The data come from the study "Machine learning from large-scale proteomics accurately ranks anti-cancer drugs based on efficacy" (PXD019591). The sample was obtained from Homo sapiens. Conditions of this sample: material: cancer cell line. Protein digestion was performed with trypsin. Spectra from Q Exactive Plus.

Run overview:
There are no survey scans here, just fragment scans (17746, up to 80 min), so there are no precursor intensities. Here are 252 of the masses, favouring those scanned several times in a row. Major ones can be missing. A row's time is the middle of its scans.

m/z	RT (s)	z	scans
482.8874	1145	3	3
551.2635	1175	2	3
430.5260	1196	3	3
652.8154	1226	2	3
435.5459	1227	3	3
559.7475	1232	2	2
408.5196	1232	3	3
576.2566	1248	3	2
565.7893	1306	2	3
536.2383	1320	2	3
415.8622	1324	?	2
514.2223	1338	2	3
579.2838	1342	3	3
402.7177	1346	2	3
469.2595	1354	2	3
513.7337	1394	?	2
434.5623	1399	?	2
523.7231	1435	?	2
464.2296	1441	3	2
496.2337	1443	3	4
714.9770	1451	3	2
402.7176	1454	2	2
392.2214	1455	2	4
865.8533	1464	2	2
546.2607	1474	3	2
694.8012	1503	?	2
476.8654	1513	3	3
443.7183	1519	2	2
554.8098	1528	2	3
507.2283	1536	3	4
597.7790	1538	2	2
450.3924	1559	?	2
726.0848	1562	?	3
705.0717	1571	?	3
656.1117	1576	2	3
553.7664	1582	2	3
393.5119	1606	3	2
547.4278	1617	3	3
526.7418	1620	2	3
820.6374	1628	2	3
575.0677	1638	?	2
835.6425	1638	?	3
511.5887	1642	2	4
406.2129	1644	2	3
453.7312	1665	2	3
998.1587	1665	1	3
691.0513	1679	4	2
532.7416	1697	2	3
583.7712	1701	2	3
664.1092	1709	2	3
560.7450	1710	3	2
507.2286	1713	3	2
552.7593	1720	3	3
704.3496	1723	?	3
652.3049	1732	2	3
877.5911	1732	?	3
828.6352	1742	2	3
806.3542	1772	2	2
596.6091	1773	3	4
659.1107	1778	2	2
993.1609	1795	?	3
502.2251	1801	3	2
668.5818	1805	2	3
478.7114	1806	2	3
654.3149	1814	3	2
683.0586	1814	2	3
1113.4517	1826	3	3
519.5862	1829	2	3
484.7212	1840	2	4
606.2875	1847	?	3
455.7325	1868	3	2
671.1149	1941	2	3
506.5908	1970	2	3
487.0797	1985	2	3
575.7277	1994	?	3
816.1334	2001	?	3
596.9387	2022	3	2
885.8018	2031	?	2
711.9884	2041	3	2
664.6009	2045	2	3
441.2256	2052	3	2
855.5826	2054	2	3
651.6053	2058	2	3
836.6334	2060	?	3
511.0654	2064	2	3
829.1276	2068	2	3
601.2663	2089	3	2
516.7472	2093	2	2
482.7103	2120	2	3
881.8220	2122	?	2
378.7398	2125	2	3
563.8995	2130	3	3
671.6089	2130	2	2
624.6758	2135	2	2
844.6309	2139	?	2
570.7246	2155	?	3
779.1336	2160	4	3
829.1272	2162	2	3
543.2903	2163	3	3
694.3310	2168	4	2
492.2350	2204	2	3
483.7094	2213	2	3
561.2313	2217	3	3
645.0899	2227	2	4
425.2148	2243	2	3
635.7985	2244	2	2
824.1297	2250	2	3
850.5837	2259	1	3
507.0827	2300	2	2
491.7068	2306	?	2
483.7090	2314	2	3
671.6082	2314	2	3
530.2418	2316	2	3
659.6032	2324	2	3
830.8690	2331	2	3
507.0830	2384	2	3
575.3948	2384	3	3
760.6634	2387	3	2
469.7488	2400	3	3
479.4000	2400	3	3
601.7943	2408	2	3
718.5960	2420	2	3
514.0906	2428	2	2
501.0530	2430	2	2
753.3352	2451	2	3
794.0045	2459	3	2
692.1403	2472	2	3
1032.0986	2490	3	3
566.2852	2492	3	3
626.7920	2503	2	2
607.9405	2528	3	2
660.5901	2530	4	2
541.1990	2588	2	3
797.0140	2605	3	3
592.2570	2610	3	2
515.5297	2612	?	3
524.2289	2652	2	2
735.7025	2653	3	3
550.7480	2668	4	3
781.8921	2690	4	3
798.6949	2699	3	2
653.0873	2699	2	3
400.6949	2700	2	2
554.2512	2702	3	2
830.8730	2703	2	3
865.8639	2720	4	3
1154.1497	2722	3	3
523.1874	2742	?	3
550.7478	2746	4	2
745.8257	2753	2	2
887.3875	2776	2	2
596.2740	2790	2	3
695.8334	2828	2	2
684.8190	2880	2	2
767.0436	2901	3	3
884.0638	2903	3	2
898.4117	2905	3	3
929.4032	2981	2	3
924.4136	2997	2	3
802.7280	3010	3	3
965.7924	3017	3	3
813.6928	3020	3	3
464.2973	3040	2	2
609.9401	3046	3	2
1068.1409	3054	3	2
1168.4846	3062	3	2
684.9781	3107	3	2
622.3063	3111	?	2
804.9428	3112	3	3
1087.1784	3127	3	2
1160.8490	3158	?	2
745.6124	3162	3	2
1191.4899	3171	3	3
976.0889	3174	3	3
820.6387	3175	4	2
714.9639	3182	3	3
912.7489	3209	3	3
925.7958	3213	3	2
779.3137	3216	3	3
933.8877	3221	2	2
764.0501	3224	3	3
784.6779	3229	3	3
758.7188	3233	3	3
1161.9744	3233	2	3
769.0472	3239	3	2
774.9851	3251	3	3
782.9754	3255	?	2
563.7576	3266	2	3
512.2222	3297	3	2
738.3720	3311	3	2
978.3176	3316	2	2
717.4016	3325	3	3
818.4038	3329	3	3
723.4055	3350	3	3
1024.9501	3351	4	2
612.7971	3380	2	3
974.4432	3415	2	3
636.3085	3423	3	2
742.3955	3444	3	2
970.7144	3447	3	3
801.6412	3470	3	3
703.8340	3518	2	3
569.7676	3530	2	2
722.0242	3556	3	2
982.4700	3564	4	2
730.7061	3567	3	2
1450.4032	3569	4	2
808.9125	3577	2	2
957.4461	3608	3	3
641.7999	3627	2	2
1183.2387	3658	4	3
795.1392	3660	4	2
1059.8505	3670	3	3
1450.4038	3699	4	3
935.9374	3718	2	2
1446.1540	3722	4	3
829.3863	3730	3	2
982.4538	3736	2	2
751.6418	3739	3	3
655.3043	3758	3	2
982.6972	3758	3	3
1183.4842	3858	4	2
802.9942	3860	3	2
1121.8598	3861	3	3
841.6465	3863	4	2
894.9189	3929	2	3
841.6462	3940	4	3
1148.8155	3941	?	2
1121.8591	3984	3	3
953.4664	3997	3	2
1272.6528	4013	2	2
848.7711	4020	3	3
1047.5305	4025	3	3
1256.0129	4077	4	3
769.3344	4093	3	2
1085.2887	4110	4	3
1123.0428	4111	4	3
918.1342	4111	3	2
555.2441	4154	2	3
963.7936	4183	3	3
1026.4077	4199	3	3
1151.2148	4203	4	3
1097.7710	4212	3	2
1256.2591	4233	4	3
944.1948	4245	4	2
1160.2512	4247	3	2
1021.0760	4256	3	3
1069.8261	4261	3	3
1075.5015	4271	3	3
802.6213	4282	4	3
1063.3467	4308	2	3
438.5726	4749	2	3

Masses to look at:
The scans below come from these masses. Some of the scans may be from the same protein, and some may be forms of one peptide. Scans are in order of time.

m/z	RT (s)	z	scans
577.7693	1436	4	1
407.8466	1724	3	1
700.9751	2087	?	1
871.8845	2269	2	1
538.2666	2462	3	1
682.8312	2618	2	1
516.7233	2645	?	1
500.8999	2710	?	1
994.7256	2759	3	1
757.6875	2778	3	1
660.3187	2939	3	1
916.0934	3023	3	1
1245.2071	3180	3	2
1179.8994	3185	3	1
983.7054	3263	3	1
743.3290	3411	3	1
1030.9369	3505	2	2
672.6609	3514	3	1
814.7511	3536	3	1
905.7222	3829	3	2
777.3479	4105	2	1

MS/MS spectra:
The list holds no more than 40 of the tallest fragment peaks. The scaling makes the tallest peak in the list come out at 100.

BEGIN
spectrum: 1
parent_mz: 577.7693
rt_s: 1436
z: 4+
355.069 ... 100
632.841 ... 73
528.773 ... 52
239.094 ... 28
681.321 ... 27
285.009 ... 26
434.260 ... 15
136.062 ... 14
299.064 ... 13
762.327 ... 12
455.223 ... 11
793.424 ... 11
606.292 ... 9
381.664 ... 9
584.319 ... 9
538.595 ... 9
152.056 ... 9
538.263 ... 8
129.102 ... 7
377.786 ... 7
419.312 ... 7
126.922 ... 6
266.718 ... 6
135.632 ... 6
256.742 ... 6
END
Best hit: GTHHSQNPSPGSSS(ph)PRPSVVGR
How sure: 45%
Other candidates: GTHHSQNPSPGS(ph)SSPRPSVVGR - 5%; GTHHSQNPSPGSS(ph)SPRPSVVGR - 5%
Positional isomers that this scan does not fully resolve.
Peak assignments under the best match: 381.664 is b7²⁺, 434.260 is y8²⁺, 584.319 is y12-H3PO4²⁺, 632.841 is y13-H3PO4²⁺, 762.327 is b7

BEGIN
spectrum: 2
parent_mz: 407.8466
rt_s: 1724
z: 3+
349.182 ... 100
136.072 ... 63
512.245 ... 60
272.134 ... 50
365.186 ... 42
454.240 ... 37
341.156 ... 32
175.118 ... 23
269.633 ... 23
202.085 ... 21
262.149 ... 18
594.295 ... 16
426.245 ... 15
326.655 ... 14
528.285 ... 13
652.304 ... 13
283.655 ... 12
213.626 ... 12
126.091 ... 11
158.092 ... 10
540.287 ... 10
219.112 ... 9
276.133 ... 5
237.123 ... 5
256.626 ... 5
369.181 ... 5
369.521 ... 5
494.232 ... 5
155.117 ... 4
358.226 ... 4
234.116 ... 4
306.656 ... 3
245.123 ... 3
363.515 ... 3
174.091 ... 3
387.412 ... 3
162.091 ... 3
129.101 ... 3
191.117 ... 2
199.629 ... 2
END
Best hit: RDS(ph)LGTYSSR
How sure: 50%
Other candidates: RDSLGT(ph)YSSR - 45%
Positional isomers that this scan does not fully resolve.
Peak assignments under the best match: 158.092 is y1-NH3, 175.118 is y1, 245.123 is y2-NH3, 256.626 is y4²⁺, 262.149 is y2, 272.134 is b2, 306.656 is b6-H3PO4²⁺, 326.655 is y6-H2O²⁺, 341.156 is b3-H3PO4, 349.182 is y3, 454.240 is b4-H3PO4, 494.232 is y4-H2O, 512.245 is y4, 652.304 is y6-H2O

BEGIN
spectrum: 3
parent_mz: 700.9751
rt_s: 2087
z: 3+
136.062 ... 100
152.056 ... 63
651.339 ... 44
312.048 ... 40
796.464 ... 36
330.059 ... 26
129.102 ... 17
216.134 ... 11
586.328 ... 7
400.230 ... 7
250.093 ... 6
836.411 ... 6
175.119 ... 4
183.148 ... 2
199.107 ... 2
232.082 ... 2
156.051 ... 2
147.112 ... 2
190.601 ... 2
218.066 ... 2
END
Best hit: SKS(ph)QS(ph)SGSSATHPISVPGAR
How sure: 10%
Other candidates: SKS(ph)QSSGSS(ph)ATHPISVPGAR - 5%; SKS(ph)QSS(ph)GSSATHPISVPGAR - 5%; SKS(ph)QSSGS(ph)SATHPISVPGAR - 5%
Positional isomers that this scan does not fully resolve.
Peak assignments under the best match: 175.119 is y1, 199.107 is b2-NH3, 216.134 is b2, 400.230 is y4, 586.328 is y6, 796.464 is y8

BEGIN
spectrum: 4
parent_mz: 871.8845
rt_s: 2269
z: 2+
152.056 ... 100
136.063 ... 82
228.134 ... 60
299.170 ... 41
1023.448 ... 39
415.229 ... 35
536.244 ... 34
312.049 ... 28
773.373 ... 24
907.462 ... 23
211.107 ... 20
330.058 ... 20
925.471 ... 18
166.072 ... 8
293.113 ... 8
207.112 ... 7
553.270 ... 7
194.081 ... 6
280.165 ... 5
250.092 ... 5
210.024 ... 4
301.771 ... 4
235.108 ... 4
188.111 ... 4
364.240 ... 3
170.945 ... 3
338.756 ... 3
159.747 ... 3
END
Best hit: VQAYEEPSVASS(ph)PNGK
How sure: 65%
Other candidates: VQAYEEPSVAS(ph)SPNGK - 20%
Positional isomers that this scan does not fully resolve.
Peak assignments under the best match: 211.107 is b2-NH3, 228.134 is b2, 299.170 is b3, 415.229 is y4, 773.373 is y15-H3PO4²⁺, 925.471 is y10-H3PO4, 1023.448 is y10

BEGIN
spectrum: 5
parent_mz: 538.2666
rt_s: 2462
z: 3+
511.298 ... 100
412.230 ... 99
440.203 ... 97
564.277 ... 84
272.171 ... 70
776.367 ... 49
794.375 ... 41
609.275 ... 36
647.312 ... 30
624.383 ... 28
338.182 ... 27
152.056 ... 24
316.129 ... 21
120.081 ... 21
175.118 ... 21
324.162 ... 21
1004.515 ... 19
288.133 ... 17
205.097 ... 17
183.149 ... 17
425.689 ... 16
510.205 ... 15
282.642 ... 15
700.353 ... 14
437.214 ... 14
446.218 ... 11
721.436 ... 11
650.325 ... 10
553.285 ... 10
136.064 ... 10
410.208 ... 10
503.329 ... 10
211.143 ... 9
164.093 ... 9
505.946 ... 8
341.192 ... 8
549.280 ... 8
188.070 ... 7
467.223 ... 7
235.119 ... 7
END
Best hit: ASSPHGLGSPLVAS(ph)PR
How sure: 99%
Other candidates: none found
Peak assignments: 175.118 is y1, 183.149 is PL-CO internal, 211.143 is PL internal, 235.119 is PH internal, 272.171 is y2, 341.192 is y3-H3PO4, 410.208 is y7²⁺, 412.230 is y4-H3PO4, 437.214 is b10-H2O²⁺, 446.218 is b10²⁺, 510.205 is y4, 511.298 is y5-H3PO4, 549.280 is PHGLGS internal, 609.275 is y5, 624.383 is y6-H3PO4, 650.325 is b7, 721.436 is y7-H3PO4, 776.367 is b9-H2O, 794.375 is b9, 1004.515 is b11

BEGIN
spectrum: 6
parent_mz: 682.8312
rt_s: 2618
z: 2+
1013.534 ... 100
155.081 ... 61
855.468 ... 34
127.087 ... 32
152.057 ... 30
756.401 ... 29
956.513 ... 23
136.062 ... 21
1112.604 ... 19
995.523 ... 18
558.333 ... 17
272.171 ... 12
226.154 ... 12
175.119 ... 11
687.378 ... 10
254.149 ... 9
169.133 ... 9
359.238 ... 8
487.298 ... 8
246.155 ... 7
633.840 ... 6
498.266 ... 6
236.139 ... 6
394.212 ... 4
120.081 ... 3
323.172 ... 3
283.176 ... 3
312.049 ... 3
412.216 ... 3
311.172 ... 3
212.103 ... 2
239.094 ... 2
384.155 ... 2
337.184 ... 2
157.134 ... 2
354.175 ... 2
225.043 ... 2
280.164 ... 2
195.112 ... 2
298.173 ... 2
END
Best hit: GPVGTVS(ph)EAQLAR
How sure: 99%
Other candidates: none found
Peak assignments: 127.087 is a2, 155.081 is b2, 175.119 is y1, 226.154 is a3, 236.139 is b3-H2O, 246.155 is y2, 254.149 is b3, 283.176 is a4, 311.172 is b4, 359.238 is y3, 394.212 is b5-H2O, 412.216 is b5, 487.298 is y4, 558.333 is y5, 633.840 is precursor-H3PO4²⁺, 687.378 is y6, 756.401 is y7-H3PO4, 855.468 is y8-H3PO4, 956.513 is y9-H3PO4, 1013.534 is y10-H3PO4, 1112.604 is y11-H3PO4

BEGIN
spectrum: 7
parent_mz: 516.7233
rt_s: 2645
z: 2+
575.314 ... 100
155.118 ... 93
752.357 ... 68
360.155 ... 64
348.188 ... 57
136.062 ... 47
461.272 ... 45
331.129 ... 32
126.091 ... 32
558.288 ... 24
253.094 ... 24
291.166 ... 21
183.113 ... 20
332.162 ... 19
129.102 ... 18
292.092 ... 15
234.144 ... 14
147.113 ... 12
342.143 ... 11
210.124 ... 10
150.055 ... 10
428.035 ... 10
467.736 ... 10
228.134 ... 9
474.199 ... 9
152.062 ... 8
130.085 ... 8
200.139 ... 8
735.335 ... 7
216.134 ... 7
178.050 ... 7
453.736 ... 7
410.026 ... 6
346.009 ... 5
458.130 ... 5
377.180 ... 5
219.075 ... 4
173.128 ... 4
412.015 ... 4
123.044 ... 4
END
Best hit: KPTY(ph)DGGSK
How sure: 45%
Other candidates: KPT(ph)YDGGSK - 45%
Positional isomers that this scan does not fully resolve.
Peak assignments under the best match: 129.102 is y1-H2O, 130.085 is y1-NH3, 147.113 is y1, 216.134 is y2-H2O, 234.144 is y2, 291.166 is y3, 348.188 is y4, 467.736 is precursor-H3PO4²⁺

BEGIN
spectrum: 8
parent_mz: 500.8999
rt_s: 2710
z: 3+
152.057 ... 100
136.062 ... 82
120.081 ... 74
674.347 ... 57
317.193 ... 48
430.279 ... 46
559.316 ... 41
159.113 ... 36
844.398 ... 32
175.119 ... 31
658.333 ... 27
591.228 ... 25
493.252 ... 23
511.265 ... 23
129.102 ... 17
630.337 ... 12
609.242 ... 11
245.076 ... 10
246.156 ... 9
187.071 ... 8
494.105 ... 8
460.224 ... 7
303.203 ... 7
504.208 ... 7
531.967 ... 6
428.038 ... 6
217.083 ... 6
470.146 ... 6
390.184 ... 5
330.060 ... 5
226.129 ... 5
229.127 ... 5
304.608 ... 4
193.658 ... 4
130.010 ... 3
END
Best hit: S(ph)RPTSFADELAAR
How sure: 80%
Other candidates: SRPTS(ph)FADELAAR - 10%; SRPT(ph)SFADELAAR - 10%
Positional isomers that this scan does not fully resolve.
Peak assignments under the best match: 120.081 is imm. F, 175.119 is y1, 187.071 is AD internal, 217.083 is DE-CO internal, 226.129 is b2-H3PO4, 229.127 is y2-NH3, 245.076 is DE internal, 246.156 is y2, 317.193 is y3, 430.279 is y4, 511.265 is b5-H3PO4, 559.316 is y5, 591.228 is b5-H2O, 609.242 is b5, 658.333 is b6-H3PO4, 674.347 is y6, 844.398 is b8-H3PO4

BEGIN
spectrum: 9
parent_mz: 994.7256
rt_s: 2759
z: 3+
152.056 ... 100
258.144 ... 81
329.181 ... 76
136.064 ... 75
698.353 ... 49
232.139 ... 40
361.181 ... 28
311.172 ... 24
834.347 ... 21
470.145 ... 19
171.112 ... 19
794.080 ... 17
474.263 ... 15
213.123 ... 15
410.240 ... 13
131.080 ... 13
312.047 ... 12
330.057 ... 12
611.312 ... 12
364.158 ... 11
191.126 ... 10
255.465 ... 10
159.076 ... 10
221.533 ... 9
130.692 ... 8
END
Best hit: SAVAVYSYSC(cam)EGPEEES(ph)EDDSHLEGR
How sure: 70%
Other candidates: SAVAVYS(ph)YSC(cam)EGPEEESEDDSHLEGR - 5%; SAVAVYSYS(ph)C(cam)EGPEEESEDDSHLEGR - 5%
Positional isomers that this scan does not fully resolve.
Peak assignments under the best match: 131.080 is a2, 159.076 is b2, 171.112 is AV internal, 232.139 is y2, 258.144 is b3, 311.172 is b4-H2O, 329.181 is b4, 361.181 is y3, 410.240 is b5-H2O, 474.263 is y4, 698.353 is y6, 834.347 is y15-H3PO4²⁺

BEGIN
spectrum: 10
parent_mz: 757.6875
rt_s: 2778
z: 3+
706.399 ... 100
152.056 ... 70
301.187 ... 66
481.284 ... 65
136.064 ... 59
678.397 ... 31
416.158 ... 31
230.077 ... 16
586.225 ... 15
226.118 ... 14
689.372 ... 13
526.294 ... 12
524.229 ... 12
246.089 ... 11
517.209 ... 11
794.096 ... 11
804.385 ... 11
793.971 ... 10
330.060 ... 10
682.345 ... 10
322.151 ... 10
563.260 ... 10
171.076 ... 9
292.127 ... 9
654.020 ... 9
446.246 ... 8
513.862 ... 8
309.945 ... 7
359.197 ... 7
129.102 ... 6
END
Best hit: QRPVPQPSSASLDEYT(ph)LM(ox)R
How sure: 45%
Other candidates: QRPVPQPSSAS(ph)LDEYTLM(ox)R - 15%; QRPVPQPSSASLDEY(ph)TLM(ox)R - 10%; QRPVPQPSS(ph)ASLDEYTLM(ox)R - 10%
Positional isomers that this scan does not fully resolve.
Peak assignments under the best match: 322.151 is y2, 481.284 is b4, 563.260 is y9-H3PO4²⁺, 682.345 is b13²⁺, 689.372 is b6-NH3, 706.399 is b6

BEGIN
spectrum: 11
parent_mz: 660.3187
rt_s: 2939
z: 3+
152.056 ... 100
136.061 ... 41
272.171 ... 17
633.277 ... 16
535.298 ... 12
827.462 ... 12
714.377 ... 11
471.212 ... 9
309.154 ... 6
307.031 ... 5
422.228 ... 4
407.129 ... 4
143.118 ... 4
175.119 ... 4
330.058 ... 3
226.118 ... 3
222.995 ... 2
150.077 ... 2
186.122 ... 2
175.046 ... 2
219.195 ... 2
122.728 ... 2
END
Best hit: KSVAAEGALLPQT(ph)PPS(ph)PR
How sure: 90%
Other candidates: none found
Peak assignments: 175.119 is y1, 272.171 is y2, 471.212 is y8-H3PO4²⁺, 535.298 is y5-H3PO4, 633.277 is y5, 714.377 is b8, 827.462 is b9

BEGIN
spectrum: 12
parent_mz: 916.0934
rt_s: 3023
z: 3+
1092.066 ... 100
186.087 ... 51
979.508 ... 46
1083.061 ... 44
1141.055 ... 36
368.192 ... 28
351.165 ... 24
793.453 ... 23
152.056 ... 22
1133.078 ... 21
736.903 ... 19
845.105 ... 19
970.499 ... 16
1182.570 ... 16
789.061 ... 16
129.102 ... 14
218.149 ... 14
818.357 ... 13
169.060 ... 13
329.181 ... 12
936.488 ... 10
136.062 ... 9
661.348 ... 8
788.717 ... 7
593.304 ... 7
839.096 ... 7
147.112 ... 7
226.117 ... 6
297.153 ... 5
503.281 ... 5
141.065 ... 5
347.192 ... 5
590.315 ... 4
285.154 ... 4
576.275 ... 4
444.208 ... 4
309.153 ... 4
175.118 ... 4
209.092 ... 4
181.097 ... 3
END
Best hit: ANVT(ph)PQSS(ph)SELRPTTTAALASGVEAK
How sure: 35%
Other candidates: ANVT(ph)PQS(ph)SSELRPTTTAALASGVEAK - 20%; ANVT(ph)PQSSS(ph)ELRPTTTAALASGVEAK - 15%; ANVT(ph)PQSSSELRPTTT(ph)AALASGVEAK - 10%
Positional isomers that this scan does not fully resolve.
Peak assignments under the best match: 129.102 is y1-H2O, 147.112 is y1, 169.060 is b2-NH3, 186.087 is b2, 218.149 is y2, 226.117 is PQ internal, 285.154 is b3, 329.181 is y3-H2O, 347.192 is y3, 368.192 is b4-H3PO4, 503.281 is y5, 590.315 is y6, 593.304 is b6-H3PO4, 661.348 is y7, 736.903 is y15²⁺, 793.453 is y16²⁺, 979.508 is y20-H3PO4²⁺, 1092.066 is y22-H3PO4²⁺, 1141.055 is y22²⁺, 1182.570 is y23-H3PO4²⁺

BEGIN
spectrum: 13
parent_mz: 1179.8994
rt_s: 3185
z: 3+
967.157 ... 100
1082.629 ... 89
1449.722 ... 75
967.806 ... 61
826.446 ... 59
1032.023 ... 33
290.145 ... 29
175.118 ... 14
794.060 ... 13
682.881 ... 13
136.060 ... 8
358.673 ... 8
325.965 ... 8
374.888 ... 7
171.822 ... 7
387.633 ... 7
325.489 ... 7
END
Best hit: T(ph)ASTPTPPQTGGGLEPQAN(deam)GETPQVAVIVRPDDR
How sure: 60%
Other candidates: none found
Peak assignments: 175.118 is y1, 290.145 is y2, 682.881 is y12²⁺, 826.446 is y15²⁺, 1032.023 is y19²⁺

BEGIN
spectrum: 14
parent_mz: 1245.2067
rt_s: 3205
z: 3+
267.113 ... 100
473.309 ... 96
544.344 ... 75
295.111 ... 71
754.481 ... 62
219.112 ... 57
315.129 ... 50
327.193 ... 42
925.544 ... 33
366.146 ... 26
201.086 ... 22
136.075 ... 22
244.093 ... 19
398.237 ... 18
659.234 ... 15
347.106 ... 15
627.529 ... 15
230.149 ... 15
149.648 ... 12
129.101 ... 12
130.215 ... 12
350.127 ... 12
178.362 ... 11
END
Best hit: YMAENPTAGVVQEEEEDNLEYDS(ph)DGNPIAPTKK
How sure: 35%
Other candidates: YMAENPT(ph)AGVVQEEEEDNLEYDSDGNPIAPTKK - 15%; YMAENPTAGVVQEEEEDNLEY(ph)DSDGNPIAPTKK - 10%
Positional isomers that this scan does not fully resolve.
Peak assignments under the best match: 129.101 is y1-H2O, 136.075 is imm. Y, 201.086 is AE internal, 230.149 is TK internal, 244.093 is EN internal, 267.113 is a2, 295.111 is b2, 315.129 is AEN internal, 366.146 is b3, 398.237 is APTK internal, 473.309 is y4, 544.344 is y5, 754.481 is y7, 925.544 is y9

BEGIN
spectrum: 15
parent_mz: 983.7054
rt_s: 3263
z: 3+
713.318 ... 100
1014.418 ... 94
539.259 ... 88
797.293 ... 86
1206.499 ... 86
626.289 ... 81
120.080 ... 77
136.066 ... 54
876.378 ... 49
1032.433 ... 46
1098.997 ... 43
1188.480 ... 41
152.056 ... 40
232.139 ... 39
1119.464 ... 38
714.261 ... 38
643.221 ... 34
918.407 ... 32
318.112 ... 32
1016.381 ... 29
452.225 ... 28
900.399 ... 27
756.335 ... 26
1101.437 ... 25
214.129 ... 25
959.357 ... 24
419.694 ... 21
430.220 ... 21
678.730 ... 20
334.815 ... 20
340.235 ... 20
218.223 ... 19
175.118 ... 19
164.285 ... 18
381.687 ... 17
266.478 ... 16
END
Best hit: RGS(ph)FDATGSGFSM(ox)TFSSSS(ph)YSSSGYGR
How sure: 50%
Other candidates: RGS(ph)FDATGSGFSM(ox)TFSSS(ph)SYSSSGYGR - 45%
Positional isomers that this scan does not fully resolve.
Peak assignments under the best match: 120.080 is imm. F, 175.118 is y1, 214.129 is b2, 232.139 is y2, 430.220 is b4-H3PO4, 452.225 is y4, 539.259 is y5, 626.289 is y6, 643.221 is b5, 713.318 is y7, 714.261 is b6, 797.293 is b7-H2O, 876.378 is y8, 918.407 is b10-H3PO4, 959.357 is b9, 1016.381 is b10, 1032.433 is y10-H3PO4, 1119.464 is y11-H3PO4, 1206.499 is y12-H3PO4

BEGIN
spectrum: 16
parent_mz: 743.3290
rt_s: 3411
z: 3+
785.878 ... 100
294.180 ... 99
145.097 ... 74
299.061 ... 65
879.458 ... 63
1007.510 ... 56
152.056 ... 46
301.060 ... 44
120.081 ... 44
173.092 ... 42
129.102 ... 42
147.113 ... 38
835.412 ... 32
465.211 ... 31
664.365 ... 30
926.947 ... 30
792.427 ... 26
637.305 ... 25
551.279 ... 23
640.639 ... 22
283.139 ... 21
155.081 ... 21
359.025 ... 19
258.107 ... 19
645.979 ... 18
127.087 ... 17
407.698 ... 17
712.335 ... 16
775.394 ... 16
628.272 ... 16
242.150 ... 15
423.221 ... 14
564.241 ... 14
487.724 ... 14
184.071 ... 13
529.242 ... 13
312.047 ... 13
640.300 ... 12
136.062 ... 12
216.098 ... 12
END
Best hit: ANSNVFSMFEQT(ph)QIQEFK
How sure: 85%
Other candidates: none found
Peak assignments: 120.081 is imm. F, 129.102 is y1-H2O, 147.113 is y1, 294.180 is y2, 423.221 is y3, 465.211 is VFSM internal, 551.279 is y4, 664.365 is y5, 775.394 is y6-NH3, 792.427 is y6

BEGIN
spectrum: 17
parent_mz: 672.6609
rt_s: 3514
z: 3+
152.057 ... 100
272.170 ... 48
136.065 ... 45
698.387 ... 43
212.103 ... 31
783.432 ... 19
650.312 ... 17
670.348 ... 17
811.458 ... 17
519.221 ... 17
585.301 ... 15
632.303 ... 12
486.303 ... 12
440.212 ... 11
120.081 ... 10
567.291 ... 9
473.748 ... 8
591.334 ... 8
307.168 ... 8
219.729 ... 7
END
Best hit: IS(ph)VFREGNAYTLAGGQPR
How sure: 45%
Other candidates: ES(ph)ASPTIPNLDLLEAHTK - 15%; ISVFREGNAY(ph)TLAGGQPR - 10%; ISVFREGNAYT(ph)LAGGQPR - 5%
Peak assignments under the best match: 120.081 is imm. F, 272.170 is y2, 519.221 is b9-NH3²⁺, 585.301 is y6, 698.387 is y7

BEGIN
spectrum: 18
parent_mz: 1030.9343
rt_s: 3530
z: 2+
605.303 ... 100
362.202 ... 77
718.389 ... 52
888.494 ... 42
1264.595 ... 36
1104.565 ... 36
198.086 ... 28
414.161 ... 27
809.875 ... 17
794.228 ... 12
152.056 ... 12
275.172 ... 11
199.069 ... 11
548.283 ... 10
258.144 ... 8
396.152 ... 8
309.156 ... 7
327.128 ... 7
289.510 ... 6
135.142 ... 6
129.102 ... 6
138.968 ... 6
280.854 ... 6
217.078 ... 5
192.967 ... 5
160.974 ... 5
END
Best hit: DTQS(ph)PSTC(cam)SEGLLGWSQK
How sure: 95%
Other candidates: none found
Peak assignments: 129.102 is y1-H2O, 199.069 is b2-H2O, 217.078 is b2, 258.144 is y2-NH3, 275.172 is y2, 327.128 is b3-H2O, 362.202 is y3, 414.161 is b4-H3PO4, 548.283 is y4, 605.303 is y5, 718.389 is y6, 809.875 is y15-H3PO4²⁺, 888.494 is y8, 1104.565 is y10, 1264.595 is y11

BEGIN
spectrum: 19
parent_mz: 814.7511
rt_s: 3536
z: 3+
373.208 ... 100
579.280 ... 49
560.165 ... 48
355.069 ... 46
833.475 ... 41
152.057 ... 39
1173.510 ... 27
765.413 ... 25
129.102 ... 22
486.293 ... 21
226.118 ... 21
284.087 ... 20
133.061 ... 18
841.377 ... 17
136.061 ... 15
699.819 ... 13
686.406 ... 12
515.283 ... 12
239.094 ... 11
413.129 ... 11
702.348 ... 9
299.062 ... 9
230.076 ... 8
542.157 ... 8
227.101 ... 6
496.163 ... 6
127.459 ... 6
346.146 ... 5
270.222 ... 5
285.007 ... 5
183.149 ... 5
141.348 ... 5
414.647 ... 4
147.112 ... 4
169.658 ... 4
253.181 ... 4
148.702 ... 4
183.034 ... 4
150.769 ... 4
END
Best hit: not identified

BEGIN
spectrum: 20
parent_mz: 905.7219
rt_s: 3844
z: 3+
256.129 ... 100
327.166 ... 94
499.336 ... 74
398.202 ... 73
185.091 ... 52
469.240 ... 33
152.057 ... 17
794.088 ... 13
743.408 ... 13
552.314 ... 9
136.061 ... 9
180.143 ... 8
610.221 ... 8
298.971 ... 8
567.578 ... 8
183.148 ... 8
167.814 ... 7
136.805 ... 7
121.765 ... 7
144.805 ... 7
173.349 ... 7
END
Best hit: (ac)-AAAAAAAGDSDSWDADAFS(ph)VEDPVRK
How sure: 50%
Other candidates: (ac)-AAAAAAAGDS(ph)DSWDADAFSVEDPVRK - 20%; (ac)-AAAAAAAGDSDS(ph)WDADAFSVEDPVRK - 20%
Positional isomers that this scan does not fully resolve.
Peak assignments under the best match: 185.091 is b2, 256.129 is b3, 327.166 is b4, 398.202 is b5, 469.240 is b6, 499.336 is y4, 743.408 is y6

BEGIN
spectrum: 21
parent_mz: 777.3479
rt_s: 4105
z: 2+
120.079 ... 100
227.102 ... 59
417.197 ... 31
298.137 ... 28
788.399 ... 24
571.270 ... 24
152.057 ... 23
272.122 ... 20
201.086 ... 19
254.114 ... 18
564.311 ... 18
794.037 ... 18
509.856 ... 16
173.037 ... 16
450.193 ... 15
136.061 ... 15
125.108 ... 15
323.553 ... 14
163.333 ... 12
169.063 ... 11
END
Best hit: EAAFGGGLLS(ph)PGPEAT
How sure: 90%
Other candidates: none found
Peak assignments: 120.079 is imm. F, 201.086 is b2, 227.102 is PE internal, 254.114 is b3-H2O, 272.122 is b3, 298.137 is PEA internal, 417.197 is y4, 571.270 is y6

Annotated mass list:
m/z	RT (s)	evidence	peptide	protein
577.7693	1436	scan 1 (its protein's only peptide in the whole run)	GTHHSQNPSPGSSS(ph)PRPSVVGR (only a guess)	RTTN, if the peptide is right (rests on one peptide)
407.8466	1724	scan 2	RDS(ph)LGTYSSR (site uncertain)	TNKS1BP1
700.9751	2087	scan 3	SKS(ph)QS(ph)SGSSATHPISVPGAR (only a guess)	IRS2, if the peptide is right
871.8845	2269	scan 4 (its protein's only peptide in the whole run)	VQAYEEPSVASS(ph)PNGK (site uncertain)	POP1 (rests on one peptide)
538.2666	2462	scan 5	ASSPHGLGSPLVAS(ph)PR	TNS4
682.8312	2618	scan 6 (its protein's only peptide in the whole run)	GPVGTVS(ph)EAQLAR	MYOF (rests on one peptide)
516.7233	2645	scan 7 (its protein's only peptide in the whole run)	KPTY(ph)DGGSK (site uncertain)	TTN (rests on one peptide)
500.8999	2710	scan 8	S(ph)RPTSFADELAAR (site uncertain)	WASHC2A (or a close relative)
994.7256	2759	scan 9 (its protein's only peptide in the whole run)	SAVAVYSYSC(cam)EGPEEES(ph)EDDSHLEGR (uncertain)	FTO, if the peptide is right (rests on one peptide)
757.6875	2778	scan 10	QRPVPQPSSASLDEYT(ph)LM(ox)R (only a guess)	IRS2, if the peptide is right
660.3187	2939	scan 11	KSVAAEGALLPQT(ph)PPS(ph)PR	RALGPS2
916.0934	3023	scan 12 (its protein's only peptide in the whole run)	ANVT(ph)PQSS(ph)SELRPTTTAALASGVEAK (only a guess)	PLCB4, if the peptide is right (rests on one peptide)
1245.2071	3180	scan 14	YMAENPTAGVVQEEEEDNLEYDS(ph)DGNPIAPTKK (only a guess)	DDX42, if the peptide is right
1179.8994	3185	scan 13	T(ph)ASTPTPPQTGGGLEPQAN(deam)GETPQVAVIVRPDDR (uncertain)	EIF4G1, if the peptide is right
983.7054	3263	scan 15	RGS(ph)FDATGSGFSM(ox)TFSSSS(ph)YSSSGYGR (site uncertain)	PLEC
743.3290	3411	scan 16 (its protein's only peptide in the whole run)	ANSNVFSMFEQT(ph)QIQEFK	MYL2 (rests on one peptide)
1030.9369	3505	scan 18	DTQS(ph)PSTC(cam)SEGLLGWSQK	TNKS1BP1
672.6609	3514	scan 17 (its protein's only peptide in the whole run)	IS(ph)VFREGNAYTLAGGQPR (only a guess)	GRXCR2, if the peptide is right (rests on one peptide)
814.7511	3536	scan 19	unassigned	-
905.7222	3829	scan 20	(ac)-AAAAAAAGDSDSWDADAFS(ph)VEDPVRK (site uncertain)	EIF3J
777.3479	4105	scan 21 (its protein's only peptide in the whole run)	EAAFGGGLLS(ph)PGPEAT	RELB (rests on one peptide)

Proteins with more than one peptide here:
- Scans 2 and 18: 2 peptides of 182 kDa tankyrase-1-binding protein (TNKS1BP1, Q9C0C2). These scans cover residues 709-726 and 870-879 of its 1729 residues.